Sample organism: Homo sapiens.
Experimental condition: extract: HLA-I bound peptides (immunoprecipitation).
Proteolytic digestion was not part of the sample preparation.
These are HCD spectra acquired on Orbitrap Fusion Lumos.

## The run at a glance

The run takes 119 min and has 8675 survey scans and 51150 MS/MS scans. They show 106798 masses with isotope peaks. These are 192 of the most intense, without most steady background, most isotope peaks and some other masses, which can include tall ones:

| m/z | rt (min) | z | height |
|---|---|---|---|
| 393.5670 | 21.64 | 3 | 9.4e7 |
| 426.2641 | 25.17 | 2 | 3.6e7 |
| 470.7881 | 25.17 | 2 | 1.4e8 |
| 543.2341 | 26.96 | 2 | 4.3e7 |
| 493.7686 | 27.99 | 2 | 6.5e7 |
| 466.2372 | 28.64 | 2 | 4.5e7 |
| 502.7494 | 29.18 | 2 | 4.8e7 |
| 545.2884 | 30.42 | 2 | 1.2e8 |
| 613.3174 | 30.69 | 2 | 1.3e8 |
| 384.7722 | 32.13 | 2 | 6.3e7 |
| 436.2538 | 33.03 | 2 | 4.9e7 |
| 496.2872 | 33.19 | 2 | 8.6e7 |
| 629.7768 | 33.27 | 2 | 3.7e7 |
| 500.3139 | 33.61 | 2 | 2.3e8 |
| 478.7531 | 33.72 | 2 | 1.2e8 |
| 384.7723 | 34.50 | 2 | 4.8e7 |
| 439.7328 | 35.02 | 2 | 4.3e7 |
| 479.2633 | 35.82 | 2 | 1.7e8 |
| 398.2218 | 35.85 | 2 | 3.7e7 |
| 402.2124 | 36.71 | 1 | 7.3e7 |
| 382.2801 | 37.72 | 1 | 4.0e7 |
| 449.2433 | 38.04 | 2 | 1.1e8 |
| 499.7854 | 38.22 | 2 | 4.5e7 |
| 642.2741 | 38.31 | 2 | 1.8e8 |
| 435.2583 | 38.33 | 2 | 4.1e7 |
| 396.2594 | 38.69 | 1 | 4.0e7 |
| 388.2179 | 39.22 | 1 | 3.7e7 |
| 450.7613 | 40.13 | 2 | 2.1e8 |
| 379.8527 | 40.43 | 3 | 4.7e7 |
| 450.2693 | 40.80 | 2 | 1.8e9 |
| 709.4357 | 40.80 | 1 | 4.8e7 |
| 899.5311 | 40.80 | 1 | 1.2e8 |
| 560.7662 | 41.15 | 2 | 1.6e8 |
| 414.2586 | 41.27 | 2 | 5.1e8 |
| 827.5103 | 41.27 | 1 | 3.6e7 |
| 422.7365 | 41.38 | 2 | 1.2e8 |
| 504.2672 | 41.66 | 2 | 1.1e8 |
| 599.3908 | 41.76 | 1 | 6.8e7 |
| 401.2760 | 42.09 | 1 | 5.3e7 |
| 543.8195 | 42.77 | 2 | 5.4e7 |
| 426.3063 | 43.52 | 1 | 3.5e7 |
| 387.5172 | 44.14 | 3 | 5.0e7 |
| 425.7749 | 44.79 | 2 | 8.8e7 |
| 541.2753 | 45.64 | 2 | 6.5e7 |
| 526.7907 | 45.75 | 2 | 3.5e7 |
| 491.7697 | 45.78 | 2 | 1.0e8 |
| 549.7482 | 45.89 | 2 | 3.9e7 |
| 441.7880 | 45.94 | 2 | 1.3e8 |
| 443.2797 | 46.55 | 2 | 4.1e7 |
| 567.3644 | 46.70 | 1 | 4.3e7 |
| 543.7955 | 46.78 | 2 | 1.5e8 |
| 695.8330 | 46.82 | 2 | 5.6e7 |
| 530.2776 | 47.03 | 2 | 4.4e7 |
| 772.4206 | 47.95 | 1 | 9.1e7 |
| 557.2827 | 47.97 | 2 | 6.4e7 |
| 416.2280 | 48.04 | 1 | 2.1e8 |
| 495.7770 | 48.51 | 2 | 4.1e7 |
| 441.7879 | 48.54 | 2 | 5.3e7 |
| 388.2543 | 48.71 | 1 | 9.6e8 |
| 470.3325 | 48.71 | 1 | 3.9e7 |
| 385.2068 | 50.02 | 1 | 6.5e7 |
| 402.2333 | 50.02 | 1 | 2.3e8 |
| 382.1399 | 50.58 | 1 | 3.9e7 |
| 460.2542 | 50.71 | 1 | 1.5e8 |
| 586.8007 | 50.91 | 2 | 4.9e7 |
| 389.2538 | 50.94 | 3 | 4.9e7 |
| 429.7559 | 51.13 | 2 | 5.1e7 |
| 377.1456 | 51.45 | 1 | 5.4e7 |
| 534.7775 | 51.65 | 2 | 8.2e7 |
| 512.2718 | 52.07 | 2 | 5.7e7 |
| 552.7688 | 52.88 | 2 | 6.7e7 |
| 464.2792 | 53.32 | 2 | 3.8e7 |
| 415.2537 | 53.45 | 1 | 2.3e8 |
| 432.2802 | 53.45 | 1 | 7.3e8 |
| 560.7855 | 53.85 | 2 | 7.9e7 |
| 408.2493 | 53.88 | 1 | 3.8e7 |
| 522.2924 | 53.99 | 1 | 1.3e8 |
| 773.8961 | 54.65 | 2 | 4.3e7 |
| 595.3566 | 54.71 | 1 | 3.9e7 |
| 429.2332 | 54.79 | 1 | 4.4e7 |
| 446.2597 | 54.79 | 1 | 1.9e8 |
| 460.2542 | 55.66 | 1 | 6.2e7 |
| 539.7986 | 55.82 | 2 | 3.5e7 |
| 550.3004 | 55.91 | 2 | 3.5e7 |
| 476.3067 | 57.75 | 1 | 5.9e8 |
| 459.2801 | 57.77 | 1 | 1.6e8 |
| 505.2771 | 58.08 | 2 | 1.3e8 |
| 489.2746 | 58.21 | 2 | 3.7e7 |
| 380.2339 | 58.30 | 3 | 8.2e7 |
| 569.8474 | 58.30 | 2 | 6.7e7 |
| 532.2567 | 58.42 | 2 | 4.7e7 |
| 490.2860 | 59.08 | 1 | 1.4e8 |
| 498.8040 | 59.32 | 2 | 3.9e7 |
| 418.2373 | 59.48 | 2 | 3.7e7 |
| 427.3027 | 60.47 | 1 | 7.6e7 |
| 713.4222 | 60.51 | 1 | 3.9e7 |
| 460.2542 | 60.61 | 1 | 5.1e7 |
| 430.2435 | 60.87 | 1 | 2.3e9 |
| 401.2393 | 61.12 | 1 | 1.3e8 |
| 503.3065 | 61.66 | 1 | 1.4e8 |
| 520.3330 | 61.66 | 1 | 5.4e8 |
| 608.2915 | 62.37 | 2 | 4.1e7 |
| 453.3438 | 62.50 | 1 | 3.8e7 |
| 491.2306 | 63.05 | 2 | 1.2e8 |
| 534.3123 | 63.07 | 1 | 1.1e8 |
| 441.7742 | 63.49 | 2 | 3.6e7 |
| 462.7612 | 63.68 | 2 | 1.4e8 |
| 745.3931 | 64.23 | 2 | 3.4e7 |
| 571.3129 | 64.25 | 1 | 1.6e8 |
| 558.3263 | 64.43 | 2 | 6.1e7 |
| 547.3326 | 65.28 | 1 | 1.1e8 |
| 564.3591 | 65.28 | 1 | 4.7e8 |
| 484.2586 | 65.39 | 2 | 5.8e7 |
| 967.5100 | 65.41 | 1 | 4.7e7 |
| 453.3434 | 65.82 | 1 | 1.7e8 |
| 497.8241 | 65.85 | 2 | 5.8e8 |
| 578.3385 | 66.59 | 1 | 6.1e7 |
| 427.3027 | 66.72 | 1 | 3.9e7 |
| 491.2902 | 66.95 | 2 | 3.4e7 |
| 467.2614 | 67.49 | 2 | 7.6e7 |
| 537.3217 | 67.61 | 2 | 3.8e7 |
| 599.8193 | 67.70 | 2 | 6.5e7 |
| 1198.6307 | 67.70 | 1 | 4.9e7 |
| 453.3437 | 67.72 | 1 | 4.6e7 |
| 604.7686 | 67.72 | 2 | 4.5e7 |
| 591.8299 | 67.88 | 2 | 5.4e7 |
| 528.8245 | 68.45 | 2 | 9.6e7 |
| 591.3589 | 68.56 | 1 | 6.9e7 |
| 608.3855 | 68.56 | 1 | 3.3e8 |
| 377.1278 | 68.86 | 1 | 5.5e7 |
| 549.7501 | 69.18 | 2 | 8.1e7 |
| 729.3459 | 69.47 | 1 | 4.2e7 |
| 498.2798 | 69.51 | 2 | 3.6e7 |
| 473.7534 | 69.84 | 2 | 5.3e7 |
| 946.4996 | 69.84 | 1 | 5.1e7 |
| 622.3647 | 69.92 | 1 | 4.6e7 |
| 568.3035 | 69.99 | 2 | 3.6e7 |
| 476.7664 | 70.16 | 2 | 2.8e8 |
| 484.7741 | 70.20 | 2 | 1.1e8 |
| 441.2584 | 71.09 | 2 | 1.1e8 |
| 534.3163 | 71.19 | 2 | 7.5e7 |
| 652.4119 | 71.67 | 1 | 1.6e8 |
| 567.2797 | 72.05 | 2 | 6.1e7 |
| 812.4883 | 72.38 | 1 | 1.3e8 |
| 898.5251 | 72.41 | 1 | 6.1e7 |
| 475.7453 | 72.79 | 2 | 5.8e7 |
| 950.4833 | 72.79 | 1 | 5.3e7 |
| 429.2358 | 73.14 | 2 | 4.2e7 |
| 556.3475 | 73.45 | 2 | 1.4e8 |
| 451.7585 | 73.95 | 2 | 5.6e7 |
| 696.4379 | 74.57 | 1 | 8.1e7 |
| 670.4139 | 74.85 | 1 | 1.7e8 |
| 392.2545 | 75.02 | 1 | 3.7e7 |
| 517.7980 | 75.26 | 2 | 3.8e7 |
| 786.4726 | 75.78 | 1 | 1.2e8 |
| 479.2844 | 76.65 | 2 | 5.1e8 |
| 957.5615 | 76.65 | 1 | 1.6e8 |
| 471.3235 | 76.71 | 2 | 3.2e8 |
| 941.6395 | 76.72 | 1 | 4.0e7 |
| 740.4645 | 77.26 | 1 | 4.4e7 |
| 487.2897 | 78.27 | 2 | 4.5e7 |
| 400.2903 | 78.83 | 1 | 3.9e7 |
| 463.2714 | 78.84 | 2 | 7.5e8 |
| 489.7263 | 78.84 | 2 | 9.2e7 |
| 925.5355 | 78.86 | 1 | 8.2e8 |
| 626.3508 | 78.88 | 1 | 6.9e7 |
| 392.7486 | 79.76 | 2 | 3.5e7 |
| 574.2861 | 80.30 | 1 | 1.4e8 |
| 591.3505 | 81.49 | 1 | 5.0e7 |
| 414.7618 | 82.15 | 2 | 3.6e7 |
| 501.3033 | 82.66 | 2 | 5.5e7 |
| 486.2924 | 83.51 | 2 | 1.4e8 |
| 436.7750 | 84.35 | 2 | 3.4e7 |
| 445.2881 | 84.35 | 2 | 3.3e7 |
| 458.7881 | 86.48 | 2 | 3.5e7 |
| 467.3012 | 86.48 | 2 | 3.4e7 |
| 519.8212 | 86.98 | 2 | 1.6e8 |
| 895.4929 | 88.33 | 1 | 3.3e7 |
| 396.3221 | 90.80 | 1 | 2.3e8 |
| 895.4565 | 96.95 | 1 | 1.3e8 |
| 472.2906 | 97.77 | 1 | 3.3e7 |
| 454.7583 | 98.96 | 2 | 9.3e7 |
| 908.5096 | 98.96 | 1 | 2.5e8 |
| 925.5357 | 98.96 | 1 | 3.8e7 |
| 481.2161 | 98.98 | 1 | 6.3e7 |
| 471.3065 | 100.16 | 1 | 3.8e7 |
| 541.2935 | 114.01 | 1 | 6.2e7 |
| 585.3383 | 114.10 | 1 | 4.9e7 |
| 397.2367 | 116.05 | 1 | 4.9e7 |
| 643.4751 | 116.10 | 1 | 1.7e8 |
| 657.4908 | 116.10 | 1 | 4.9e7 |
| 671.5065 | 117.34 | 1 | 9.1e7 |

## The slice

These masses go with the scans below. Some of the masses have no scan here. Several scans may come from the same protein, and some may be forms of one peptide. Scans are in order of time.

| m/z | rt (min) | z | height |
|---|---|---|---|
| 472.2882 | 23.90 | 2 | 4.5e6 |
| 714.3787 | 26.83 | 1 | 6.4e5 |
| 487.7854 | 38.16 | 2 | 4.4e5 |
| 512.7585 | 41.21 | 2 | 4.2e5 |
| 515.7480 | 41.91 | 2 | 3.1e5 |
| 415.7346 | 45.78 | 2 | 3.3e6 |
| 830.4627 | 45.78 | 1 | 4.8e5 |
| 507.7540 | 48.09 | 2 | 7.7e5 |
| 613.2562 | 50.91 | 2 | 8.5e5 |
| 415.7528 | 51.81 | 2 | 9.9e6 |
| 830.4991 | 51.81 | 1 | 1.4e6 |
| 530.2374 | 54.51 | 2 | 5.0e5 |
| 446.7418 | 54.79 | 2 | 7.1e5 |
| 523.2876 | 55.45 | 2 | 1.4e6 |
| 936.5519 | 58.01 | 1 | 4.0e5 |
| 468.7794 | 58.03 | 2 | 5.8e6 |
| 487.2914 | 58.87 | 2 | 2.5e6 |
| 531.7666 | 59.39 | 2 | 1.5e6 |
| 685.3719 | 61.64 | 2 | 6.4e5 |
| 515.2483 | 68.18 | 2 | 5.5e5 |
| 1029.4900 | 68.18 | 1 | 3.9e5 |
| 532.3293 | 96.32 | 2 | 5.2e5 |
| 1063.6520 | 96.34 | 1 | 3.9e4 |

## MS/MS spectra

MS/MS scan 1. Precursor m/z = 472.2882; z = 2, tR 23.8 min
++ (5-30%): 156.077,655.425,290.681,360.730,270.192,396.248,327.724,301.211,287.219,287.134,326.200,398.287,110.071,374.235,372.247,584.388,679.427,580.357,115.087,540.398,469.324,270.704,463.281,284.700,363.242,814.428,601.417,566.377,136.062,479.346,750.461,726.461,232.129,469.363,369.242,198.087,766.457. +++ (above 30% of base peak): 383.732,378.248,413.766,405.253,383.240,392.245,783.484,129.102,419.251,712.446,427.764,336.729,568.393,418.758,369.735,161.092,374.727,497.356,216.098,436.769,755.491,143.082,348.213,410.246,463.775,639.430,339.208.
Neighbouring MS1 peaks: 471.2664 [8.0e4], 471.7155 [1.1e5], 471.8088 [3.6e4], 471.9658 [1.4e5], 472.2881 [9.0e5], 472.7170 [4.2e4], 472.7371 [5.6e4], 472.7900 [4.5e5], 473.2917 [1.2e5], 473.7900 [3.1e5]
What each peak is: 143.082 is y2-H2O | 161.092 is y2 | 232.129 is y3 | 270.192 is b2 | 287.134 is int. SQA | 348.213 is b6-NH3++ | 383.240 is b7-H2O++ | 383.732 is b7-NH3++ | 392.245 is b7++ | 398.287 is b3 | 418.758 is b8-H2O++ | 419.251 is b8-NH3++ | 427.764 is b8++ | 463.281 is parent-H2O++ | 463.775 is parent-NH3++ | 469.363 is a4 | 479.346 is b4-H2O | 497.356 is b4 | 566.377 is b5-H2O | 584.388 is b5 | 712.446 is b6 | 755.491 is a7 | 766.457 is b7-NH3 | 783.484 is b7
Best hit: RIKVSQAAA
Reliability: 0.99
Lower-ranked matches: none in contention

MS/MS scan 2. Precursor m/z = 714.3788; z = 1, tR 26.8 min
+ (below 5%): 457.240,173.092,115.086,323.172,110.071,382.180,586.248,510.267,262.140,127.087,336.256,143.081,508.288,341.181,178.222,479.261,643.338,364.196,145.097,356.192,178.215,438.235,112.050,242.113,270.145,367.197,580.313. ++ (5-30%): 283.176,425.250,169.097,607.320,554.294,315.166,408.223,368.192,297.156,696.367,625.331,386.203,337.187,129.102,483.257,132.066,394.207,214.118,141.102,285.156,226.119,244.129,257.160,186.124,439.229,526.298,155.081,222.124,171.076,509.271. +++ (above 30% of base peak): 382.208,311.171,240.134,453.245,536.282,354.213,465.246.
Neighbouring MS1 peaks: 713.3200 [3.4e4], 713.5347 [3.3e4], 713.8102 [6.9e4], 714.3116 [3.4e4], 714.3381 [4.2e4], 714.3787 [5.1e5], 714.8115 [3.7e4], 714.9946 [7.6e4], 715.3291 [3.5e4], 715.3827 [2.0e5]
What each peak is: 115.086 is a2 | 141.102 is int. AP-CO | 143.081 is b2 | 145.097 is int. AT-CO | 155.081 is int. AT-H2O | 169.097 is int. AP | 173.092 is int. AT | 214.118 is int. AAA | 240.134 is b3 | 244.129 is y3-H2O | 262.140 is y3 | 283.176 is a4 | 311.171 is b4 | 315.166 is y4-H2O | 354.213 is a5 | 364.196 is b5-H2O | 382.208 is b5 | 386.203 is y5-H2O | 425.250 is a6 | 453.245 is b6 | 457.240 is y6-H2O | 483.257 is int. PAAATA | 526.298 is a7 | 536.282 is b7-H2O | 554.294 is b7 | 607.320 is b8-H2O | 625.331 is b8 | 643.338 is y8 | 696.367 is parent-H2O
Best hit: AAPAAATAA
Reliability: 0.80
Lower-ranked matches: PAAAAAATA (confidence 0.10); AAPAAAATA (confidence 0.05)
The fragments do not clearly separate these candidates.

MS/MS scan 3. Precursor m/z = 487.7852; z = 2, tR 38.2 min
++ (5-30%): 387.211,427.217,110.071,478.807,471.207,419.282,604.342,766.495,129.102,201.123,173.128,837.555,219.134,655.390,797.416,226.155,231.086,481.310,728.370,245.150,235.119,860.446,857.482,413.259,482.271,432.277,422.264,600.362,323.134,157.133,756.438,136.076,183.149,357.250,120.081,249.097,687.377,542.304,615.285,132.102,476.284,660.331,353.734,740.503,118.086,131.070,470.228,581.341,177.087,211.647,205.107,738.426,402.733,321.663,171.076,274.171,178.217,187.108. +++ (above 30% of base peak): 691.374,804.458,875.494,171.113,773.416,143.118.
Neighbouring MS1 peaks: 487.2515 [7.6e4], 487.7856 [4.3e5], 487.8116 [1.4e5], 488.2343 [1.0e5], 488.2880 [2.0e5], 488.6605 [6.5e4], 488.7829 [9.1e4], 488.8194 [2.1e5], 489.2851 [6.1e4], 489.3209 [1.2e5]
What each peak is: 118.086 is y1 | 143.118 is a2 | 171.113 is b2 | 201.123 is y2-H2O | 219.134 is y2 | 402.733 is y7++ | 476.284 is y4 | 604.342 is y5 | 655.390 is b6 | 691.374 is y6 | 738.426 is b7-H2O | 756.438 is b7 | 804.458 is y7 | 857.482 is b8 | 875.494 is y8
Best hit: VALSQRTTV
Reliability: 0.99
Lower-ranked matches: none in contention

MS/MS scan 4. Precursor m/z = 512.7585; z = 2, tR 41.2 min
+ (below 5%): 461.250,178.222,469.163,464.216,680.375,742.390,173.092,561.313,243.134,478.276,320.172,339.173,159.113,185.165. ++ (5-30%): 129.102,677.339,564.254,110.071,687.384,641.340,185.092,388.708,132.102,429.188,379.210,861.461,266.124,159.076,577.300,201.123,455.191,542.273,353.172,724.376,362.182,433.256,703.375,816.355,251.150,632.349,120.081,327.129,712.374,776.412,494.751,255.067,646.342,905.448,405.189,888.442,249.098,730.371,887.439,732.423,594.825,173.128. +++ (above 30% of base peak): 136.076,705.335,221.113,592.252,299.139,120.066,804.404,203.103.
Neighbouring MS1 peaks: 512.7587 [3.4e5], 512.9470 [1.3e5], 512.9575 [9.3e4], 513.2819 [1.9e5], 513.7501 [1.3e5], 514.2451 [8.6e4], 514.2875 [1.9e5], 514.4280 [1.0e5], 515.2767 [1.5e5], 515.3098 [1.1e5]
What each peak is: 110.071 is imm. H | 120.066 is y1 | 136.076 is imm. Y | 173.128 is int. VT-CO | 201.123 is int. VT | 203.103 is y2-H2O | 221.113 is y2 | 251.150 is int. HI | 266.124 is int. QH | 299.139 is a2 | 353.172 is b5++ | 379.210 is int. QHI | 429.188 is int. YQH | 455.191 is b3 | 478.276 is int. QHIV | 542.273 is int. YQHI | 564.254 is a4 | 592.252 is b4 | 677.339 is a5 | 680.375 is y6-H2O | 705.335 is b5 | 776.412 is a6 | 804.404 is b6 | 887.439 is b7-H2O | 888.442 is b7-H2O 13C | 905.448 is b7
Best hit: YYQHIVTT
Reliability: 0.99
Lower-ranked matches: none in contention

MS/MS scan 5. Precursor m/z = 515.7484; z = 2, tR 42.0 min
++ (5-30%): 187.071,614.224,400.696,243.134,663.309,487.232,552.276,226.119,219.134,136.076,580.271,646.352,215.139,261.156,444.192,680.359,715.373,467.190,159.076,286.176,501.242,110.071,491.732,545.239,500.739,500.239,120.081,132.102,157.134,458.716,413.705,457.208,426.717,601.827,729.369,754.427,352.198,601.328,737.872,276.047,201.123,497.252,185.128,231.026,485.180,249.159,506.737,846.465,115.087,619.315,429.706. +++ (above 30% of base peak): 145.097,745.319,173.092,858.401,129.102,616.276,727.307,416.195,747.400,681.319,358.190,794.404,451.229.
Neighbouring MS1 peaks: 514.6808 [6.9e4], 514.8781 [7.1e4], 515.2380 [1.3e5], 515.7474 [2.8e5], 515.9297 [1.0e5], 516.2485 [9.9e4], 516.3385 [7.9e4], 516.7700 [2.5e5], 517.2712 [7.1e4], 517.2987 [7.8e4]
What each peak is: 110.071 is imm. H | 132.102 is y1 | 145.097 is a2 | 173.092 is b2 | 215.139 is y2-CH4SO | 286.176 is b3 | 352.198 is y3-CH4SO | 416.195 is y3 | 429.706 is y7++ | 467.190 is int. EAEH | 485.180 is int. AEHM[+15.9949] | 506.737 is parent-H2O++ | 545.239 is y4 | 552.276 is y5-CH4SO | 616.276 is y5 | 681.319 is y6-CH4SO | 727.307 is y6-H2O | 745.319 is y6 | 794.404 is y7-CH4SO | 858.401 is y7
Best hit: TAIEAEHM[+15.9949]L
Reliability: 0.99
Lower-ranked matches: none in contention

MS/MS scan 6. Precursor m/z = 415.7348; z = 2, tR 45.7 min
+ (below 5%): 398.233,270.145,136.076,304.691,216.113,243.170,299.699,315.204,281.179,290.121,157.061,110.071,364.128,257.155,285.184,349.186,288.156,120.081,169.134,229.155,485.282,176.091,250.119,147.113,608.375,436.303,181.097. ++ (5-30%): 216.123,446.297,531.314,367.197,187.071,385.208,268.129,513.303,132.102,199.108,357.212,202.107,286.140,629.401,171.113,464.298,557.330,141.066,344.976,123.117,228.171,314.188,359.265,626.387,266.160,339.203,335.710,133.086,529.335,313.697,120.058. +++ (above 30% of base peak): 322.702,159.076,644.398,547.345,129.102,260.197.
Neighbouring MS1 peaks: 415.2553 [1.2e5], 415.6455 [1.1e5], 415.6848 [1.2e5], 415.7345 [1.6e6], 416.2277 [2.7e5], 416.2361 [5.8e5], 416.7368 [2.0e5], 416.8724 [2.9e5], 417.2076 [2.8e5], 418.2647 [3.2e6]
What each peak is: 132.102 is y1 | 159.076 is a2 | 171.113 is int. PT-CO | 181.097 is int. PT-H2O | 187.071 is b2 | 199.108 is int. PT | 228.171 is int. VK | 243.170 is y2-NH3 | 260.197 is y2 | 268.129 is int. PTS-H2O | 270.145 is int. APT | 286.140 is int. PTS | 288.156 is int. TSV | 313.697 is y6-H2O++ | 314.188 is y6-NH3++ | 315.204 is int. SVK | 322.702 is y6++ | 359.265 is y3 | 385.208 is int. PTSV | 446.297 is y4 | 513.303 is int. PTSVK | 529.335 is y5-H2O | 547.345 is y5 | 626.387 is y6-H2O | 644.398 is y6
Best hit: DAPTSVKI
Reliability: 0.95
Lower-ranked matches: none in contention

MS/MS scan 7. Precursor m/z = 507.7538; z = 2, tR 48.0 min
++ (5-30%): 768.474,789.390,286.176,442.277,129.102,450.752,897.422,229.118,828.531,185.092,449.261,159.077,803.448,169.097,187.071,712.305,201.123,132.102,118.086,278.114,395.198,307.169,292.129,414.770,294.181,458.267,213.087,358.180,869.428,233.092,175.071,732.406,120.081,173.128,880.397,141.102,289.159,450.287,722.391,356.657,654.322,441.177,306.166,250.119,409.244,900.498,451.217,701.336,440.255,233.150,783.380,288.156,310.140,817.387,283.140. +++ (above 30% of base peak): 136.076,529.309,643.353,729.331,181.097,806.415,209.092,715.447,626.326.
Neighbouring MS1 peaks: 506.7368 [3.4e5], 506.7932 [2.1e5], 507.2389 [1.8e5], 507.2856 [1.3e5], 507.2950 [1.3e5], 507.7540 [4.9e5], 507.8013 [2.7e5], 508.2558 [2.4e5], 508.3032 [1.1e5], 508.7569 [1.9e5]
What each peak is: 118.086 is y1 | 136.076 is imm. Y | 141.102 is int. PA-CO | 169.097 is int. PA | 181.097 is a2 | 209.092 is b2 | 250.119 is int. YN-CO | 278.114 is int. YN | 286.176 is y3 | 356.657 is b6-NH3++ | 395.198 is y7-NH3++ | 442.277 is y4 | 529.309 is y5 | 626.326 is y6-NH3 | 643.353 is y6 | 701.336 is a6 | 712.305 is b6-NH3 | 729.331 is b6 | 789.390 is y7-NH3 | 806.415 is y7 | 869.428 is a8 | 880.397 is b8-NH3 | 897.422 is b8
Best hit: [-17.0265]-QPYNSRPAV
Reliability: 0.99
Lower-ranked matches: none in contention

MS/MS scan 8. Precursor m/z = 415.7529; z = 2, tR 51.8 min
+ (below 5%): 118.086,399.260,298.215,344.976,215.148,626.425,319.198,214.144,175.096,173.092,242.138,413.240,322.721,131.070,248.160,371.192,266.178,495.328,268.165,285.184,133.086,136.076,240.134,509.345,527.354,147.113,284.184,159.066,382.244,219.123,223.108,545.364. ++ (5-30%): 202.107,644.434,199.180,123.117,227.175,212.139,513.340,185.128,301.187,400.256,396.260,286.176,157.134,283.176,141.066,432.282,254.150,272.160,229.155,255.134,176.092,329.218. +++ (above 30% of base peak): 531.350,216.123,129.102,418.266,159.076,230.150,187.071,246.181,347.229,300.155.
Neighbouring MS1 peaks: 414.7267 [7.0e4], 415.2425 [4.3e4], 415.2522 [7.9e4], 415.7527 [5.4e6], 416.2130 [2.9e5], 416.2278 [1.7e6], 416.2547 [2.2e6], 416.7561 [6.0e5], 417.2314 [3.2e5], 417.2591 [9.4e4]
What each peak is: 118.086 is y1 | 157.134 is int. AI-CO | 159.076 is a2 | 173.092 is int. AT | 185.128 is int. AI | 187.071 is b2 | 199.180 is int. IL-CO | 212.139 is int. TK-H2O | 227.175 is int. IL | 229.155 is y2-NH3 | 230.150 is int. TK | 246.181 is y2 | 266.178 is y5++ | 268.165 is int. LAT-H2O | 272.160 is a3 | 283.176 is int. ATK-H2O | 286.176 is int. LAT | 298.215 is int. AIL | 300.155 is b3 | 301.187 is int. ATK | 322.721 is y6++ | 329.218 is y3-H2O | 347.229 is y3 | 399.260 is int. ILAT | 400.256 is y4-H2O | 413.240 is b4 | 418.266 is y4 | 513.340 is y5-H2O | 531.350 is y5 | 626.425 is y6-H2O | 644.434 is y6
Best hit: DAILATKV
Reliability: 0.98
Lower-ranked matches: none in contention

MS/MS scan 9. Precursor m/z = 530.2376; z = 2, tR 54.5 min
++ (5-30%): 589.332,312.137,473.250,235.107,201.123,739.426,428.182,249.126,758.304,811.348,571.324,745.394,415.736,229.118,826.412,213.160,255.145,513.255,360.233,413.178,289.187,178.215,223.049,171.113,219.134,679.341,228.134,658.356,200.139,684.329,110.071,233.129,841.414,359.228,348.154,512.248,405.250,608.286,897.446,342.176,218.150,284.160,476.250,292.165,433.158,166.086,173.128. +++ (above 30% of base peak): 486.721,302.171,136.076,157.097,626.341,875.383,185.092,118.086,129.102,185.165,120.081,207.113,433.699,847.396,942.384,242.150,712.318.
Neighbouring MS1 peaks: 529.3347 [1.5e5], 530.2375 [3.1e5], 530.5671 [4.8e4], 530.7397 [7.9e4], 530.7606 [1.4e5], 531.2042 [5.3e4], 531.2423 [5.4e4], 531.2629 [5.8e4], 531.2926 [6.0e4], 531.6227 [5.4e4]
What each peak is: 136.076 is imm. Y | 157.097 is a2 | 185.092 is b2 | 348.154 is b3 | 405.250 is int. YKI | 476.250 is b4 | 486.721 is y8++ | 571.324 is b5-H2O | 589.332 is b5 | 712.318 is y6 | 875.383 is y7
Best hit: SPYKICM[+15.9949]VC
Reliability: 0.90
Lower-ranked matches: none in contention

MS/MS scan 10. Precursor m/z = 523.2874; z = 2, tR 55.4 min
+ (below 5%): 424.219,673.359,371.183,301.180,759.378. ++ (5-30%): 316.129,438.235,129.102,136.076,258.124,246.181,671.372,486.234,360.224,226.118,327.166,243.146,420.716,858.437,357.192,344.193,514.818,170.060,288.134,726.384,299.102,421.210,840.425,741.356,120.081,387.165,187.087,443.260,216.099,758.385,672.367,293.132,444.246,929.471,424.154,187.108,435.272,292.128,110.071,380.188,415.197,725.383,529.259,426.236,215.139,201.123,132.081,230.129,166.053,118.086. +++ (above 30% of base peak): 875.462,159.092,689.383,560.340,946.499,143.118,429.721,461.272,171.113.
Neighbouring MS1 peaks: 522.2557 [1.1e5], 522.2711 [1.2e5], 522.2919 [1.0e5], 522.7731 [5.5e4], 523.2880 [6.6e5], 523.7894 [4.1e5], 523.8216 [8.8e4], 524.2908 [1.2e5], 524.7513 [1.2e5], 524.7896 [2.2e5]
What each peak is: 118.086 is y1 | 143.118 is a2 | 159.092 is imm. W | 171.113 is b2 | 201.123 is int. VT | 216.099 is int. TN | 230.129 is int. AW-CO | 243.146 is int. NK | 246.181 is y2 | 258.124 is int. AW | 288.134 is int. WE-CO | 316.129 is int. WE | 344.193 is int. TNK | 357.192 is b3 | 360.224 is y3 | 387.165 is int. AWE | 415.197 is int. WEV | 429.721 is y7-NH3++ | 438.235 is y7++ | 443.260 is y4-H2O | 444.246 is y4-NH3 | 461.272 is y4 | 486.234 is b4 | 560.340 is y5 | 671.372 is y6-H2O | 689.383 is y6 | 858.437 is y7-NH3 | 875.462 is y7 | 929.471 is y8-NH3 | 946.499 is y8
Best hit: VAWEVTNKV
Reliability: 0.99
Lower-ranked matches: none in contention

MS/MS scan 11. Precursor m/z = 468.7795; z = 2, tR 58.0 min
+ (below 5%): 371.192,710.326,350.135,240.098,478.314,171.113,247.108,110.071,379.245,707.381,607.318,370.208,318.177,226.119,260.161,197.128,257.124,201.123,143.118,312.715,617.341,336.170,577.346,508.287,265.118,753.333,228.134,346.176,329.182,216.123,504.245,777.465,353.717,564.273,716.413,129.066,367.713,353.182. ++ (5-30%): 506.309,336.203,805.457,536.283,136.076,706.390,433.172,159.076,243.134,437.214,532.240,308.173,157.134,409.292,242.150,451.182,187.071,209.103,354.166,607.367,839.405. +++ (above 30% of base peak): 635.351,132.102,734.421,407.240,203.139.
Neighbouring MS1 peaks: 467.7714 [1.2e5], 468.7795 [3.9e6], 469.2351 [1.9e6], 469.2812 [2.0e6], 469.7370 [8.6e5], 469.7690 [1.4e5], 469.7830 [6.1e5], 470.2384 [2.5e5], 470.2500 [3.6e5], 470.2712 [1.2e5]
What each peak is: 110.071 is imm. H | 132.102 is y1 | 143.118 is int. AV-CO | 171.113 is int. AV | 203.139 is y2 | 209.103 is int. HA | 308.173 is int. VHA | 318.177 is b6++ | 336.203 is b3 | 367.713 is b7++ | 379.245 is a4 | 407.240 is b4 | 437.214 is int. HAVE | 478.314 is a5 | 506.309 is b5 | 617.341 is b6-H2O | 635.351 is b6 | 716.413 is b7-H2O | 734.421 is b7 | 777.465 is a8 | 805.457 is b8
Best hit: VVHAVEVAL
Reliability: 0.99
Lower-ranked matches: none in contention

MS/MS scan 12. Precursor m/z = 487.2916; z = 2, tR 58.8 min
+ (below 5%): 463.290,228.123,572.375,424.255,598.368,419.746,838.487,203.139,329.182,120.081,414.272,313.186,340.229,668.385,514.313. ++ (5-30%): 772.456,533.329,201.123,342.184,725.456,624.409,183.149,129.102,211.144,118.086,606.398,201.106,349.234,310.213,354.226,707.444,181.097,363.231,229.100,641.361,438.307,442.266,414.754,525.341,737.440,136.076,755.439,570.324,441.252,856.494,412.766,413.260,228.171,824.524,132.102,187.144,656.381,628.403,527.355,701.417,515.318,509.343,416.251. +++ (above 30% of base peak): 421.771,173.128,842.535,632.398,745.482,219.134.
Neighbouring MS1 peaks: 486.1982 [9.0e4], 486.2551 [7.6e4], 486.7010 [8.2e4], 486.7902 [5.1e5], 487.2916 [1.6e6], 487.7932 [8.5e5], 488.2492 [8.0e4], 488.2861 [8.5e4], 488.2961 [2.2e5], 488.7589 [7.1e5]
What each peak is: 118.086 is y1 | 183.149 is int. PL-CO | 201.106 is a2 | 201.123 is y2-H2O | 211.144 is int. PL | 219.134 is y2 | 228.171 is int. VK | 229.100 is b2 | 310.213 is int. PLV | 342.184 is b3 | 412.766 is y8-H2O++ | 413.260 is y8-NH3++ | 414.272 is int. VKSV | 416.251 is int. KSVT | 419.746 is b8-H2O++ | 421.771 is y8++ | 438.307 is int. PLVK | 441.252 is b4 | 515.318 is y5-H2O | 525.341 is int. PLVKS | 533.329 is y5 | 624.409 is int. PLVKSV | 632.398 is y6 | 656.381 is b6 | 737.440 is b7-H2O | 745.482 is y7 | 824.524 is y8-H2O | 838.487 is b8-H2O | 842.535 is y8 | 856.494 is b8
Best hit: MPLVKSVTV
Reliability: 0.99
Lower-ranked matches: none in contention

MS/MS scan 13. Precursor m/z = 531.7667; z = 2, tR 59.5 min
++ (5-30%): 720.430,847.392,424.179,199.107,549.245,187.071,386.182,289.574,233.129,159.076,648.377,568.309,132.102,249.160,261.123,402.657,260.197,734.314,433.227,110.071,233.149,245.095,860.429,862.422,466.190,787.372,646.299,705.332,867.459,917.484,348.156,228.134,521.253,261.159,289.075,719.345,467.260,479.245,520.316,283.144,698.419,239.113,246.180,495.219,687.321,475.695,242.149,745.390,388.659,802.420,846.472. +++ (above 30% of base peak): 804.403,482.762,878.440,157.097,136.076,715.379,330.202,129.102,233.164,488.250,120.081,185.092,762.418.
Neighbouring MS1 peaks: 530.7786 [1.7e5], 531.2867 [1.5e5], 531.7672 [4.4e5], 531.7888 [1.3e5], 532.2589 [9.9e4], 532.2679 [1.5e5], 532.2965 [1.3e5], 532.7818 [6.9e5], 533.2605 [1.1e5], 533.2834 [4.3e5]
What each peak is: 110.071 is imm. H | 120.081 is imm. F | 132.102 is y1 | 136.076 is imm. Y | 157.097 is a2 | 185.092 is b2 | 233.149 is y2 | 330.202 is y3 | 348.156 is b3 | 386.182 is int. FTH | 467.260 is y4 | 479.245 is y8-H2O++ | 488.250 is y8++ | 495.219 is b4 | 549.245 is int. YFTH | 568.309 is y5 | 646.299 is int. PYFTH | 715.379 is y6 | 860.429 is y7-H2O | 878.440 is y7
Best hit: SPYFTHPTI
Reliability: 0.99
Lower-ranked matches: none in contention

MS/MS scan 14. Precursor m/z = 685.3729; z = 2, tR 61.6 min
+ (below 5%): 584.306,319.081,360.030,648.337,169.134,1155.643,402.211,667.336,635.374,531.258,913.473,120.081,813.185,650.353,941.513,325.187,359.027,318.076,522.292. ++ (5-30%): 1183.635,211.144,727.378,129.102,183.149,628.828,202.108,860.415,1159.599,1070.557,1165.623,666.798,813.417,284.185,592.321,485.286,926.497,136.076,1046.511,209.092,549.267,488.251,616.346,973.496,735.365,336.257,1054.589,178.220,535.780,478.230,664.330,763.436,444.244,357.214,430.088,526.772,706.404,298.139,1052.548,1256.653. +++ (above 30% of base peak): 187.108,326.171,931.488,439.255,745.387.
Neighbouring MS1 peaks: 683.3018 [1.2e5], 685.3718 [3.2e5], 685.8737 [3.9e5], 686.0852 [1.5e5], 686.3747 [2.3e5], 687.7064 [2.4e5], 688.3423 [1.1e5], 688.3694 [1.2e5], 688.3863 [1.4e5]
What each peak is: 136.076 is imm. Y | 183.149 is a2 | 187.108 is y2 | 211.144 is b2 | 298.139 is y3-H2O | 325.187 is int. PVAG | 326.171 is int. PLD | 439.255 is b4 | 444.244 is y4 | 478.230 is int. GYKE | 488.251 is int. PVAGY | 522.292 is int. PLDPV | 592.321 is b11++ | 616.346 is int. PVAGYK | 628.828 is y12++ | 635.374 is b6 | 664.330 is y6 | 735.365 is y7 | 763.436 is b8 | 913.473 is y9-H2O | 926.497 is b9 | 931.488 is y9 | 1046.511 is y10 | 1054.589 is b10 | 1155.643 is a11 | 1159.599 is y11 | 1165.623 is b11-H2O | 1183.635 is b11 | 1256.653 is y12
Best hit: IPLDPVAGYKEPA
Reliability: 0.99
Lower-ranked matches: none in contention

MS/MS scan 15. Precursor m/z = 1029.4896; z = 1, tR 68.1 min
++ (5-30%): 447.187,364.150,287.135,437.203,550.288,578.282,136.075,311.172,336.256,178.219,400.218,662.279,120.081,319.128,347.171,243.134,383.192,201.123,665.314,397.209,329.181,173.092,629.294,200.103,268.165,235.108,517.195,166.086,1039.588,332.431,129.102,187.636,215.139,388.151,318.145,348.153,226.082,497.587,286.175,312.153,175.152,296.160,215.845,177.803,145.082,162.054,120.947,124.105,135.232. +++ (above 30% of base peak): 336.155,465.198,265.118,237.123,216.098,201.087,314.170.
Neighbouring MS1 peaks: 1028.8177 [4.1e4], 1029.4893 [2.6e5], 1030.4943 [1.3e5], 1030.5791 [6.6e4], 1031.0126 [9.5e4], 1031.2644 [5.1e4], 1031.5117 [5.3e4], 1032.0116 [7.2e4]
What each peak is: 120.081 is imm. F | 136.075 is imm. Y | 166.086 is y1 | 173.092 is int. AE-CO | 200.103 is int. QA | 201.087 is int. AE | 201.123 is int. IS | 215.139 is int. EI-CO | 216.098 is int. SQ | 235.108 is int. YA | 237.123 is y2 | 243.134 is int. EI | 265.118 is b2 | 287.135 is int. SQA | 296.160 is int. AEI-H2O | 311.172 is int. ISQ-H2O | 314.170 is int. AEI | 329.181 is int. ISQ | 336.155 is b3 | 347.171 is y3-H2O | 364.150 is int. YAE | 400.218 is int. ISQA | 437.203 is a4 | 447.187 is b4-H2O | 465.198 is b4 | 550.288 is a5 | 578.282 is b5 | 665.314 is b6
Best hit: TYAEISQAF
Reliability: 0.99
Lower-ranked matches: none in contention

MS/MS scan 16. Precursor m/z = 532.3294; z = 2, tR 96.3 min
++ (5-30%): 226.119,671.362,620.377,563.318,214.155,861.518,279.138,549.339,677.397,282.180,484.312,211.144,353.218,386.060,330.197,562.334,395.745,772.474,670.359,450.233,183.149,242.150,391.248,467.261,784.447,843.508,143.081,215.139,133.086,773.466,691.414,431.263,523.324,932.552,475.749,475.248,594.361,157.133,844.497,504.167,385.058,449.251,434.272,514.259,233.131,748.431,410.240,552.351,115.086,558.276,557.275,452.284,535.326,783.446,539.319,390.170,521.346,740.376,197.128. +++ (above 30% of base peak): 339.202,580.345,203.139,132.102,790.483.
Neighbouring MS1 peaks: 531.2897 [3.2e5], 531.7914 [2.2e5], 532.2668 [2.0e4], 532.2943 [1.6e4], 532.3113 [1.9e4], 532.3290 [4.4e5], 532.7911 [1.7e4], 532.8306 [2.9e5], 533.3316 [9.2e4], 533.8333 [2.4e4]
What each peak is: 115.086 is int. AA-CO | 132.102 is y1 | 143.081 is int. AA | 183.149 is int. LP-CO | 203.139 is y2 | 211.144 is int. LP | 214.155 is a2 | 226.119 is int. PQ | 242.150 is b2 | 282.180 is int. PLA | 339.202 is b3 | 353.218 is int. PLAA | 449.251 is b4-H2O | 450.233 is b4-NH3 | 452.284 is int. LPQL | 467.261 is b4 | 484.312 is y5 | 523.324 is parent-H2O++ | 549.339 is int. PQLPL | 552.351 is a5 | 562.334 is b5-H2O | 563.318 is b5-NH3 | 580.345 is b5 | 620.377 is int. PQLPLA | 677.397 is b6 | 772.474 is b7-H2O | 790.483 is b7 | 843.508 is b8-H2O | 844.497 is b8-NH3 | 861.518 is b8 | 932.552 is b9
Best hit: QLPQLPLAAL
Reliability: 0.99
Lower-ranked matches: none in contention

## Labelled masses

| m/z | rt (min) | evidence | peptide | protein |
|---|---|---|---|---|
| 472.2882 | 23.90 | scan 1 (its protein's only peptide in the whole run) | RIKVSQAAA | GNG10 (rests on one peptide) |
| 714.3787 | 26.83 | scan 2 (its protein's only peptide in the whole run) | AAPAAATAA (uncertain) | STK39, if the peptide is right (rests on one peptide) |
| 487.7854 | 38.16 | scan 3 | VALSQRTTV | HIF1A |
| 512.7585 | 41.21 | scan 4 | YYQHIVTT | PCYOX1 |
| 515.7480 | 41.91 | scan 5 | TAIEAEHM[+15.9949]L | GYS2 |
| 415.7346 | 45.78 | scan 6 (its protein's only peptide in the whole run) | DAPTSVKI | EBAG9 (rests on one peptide) |
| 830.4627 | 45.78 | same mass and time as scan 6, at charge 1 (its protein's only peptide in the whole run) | DAPTSVKI | EBAG9 (rests on one peptide) |
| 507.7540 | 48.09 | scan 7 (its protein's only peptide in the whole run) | [-17.0265]-QPYNSRPAV | EAF1 (rests on one peptide) |
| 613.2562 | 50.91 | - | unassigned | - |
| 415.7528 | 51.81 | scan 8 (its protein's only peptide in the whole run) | DAILATKV | ASMTL (rests on one peptide) |
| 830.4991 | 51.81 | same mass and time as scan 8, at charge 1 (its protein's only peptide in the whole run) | DAILATKV | ASMTL (rests on one peptide) |
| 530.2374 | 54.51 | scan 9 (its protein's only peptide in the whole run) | SPYKICM[+15.9949]VC | ZNF217 (rests on one peptide) |
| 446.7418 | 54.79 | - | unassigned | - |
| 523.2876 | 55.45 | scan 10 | VAWEVTNKV | GYS2 |
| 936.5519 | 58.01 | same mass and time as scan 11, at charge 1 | VVHAVEVAL | AHSG of Bos taurus, a contaminant |
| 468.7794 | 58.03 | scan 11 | VVHAVEVAL | AHSG of Bos taurus, a contaminant |
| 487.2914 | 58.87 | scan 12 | MPLVKSVTV | ERAP1 |
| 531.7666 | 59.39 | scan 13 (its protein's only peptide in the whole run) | SPYFTHPTI | NFIX (rests on one peptide) |
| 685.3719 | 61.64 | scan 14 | IPLDPVAGYKEPA | AHSG of Bos taurus, a contaminant |
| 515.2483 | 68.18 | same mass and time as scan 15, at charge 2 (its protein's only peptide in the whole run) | TYAEISQAF | SLC2A9 (rests on one peptide) |
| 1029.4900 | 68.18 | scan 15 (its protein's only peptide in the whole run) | TYAEISQAF | SLC2A9 (rests on one peptide) |
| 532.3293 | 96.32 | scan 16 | QLPQLPLAAL | F8A1 |
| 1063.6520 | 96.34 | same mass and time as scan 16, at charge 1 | QLPQLPLAAL | F8A1 |

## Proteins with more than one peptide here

- Scans 5 and 10: 2 peptides of Glycogen [starch] synthase, liver (GYS2, P54840). These scans cover residues 33-41 and 262-270 of its 703 residues.
- Scans 11 and 14: 2 peptides of Alpha-2-HS-glycoprotein (AHSG, P12763, Bos taurus), a common contaminant. These scans cover residues 19-31 and 160-168 of its 359 residues.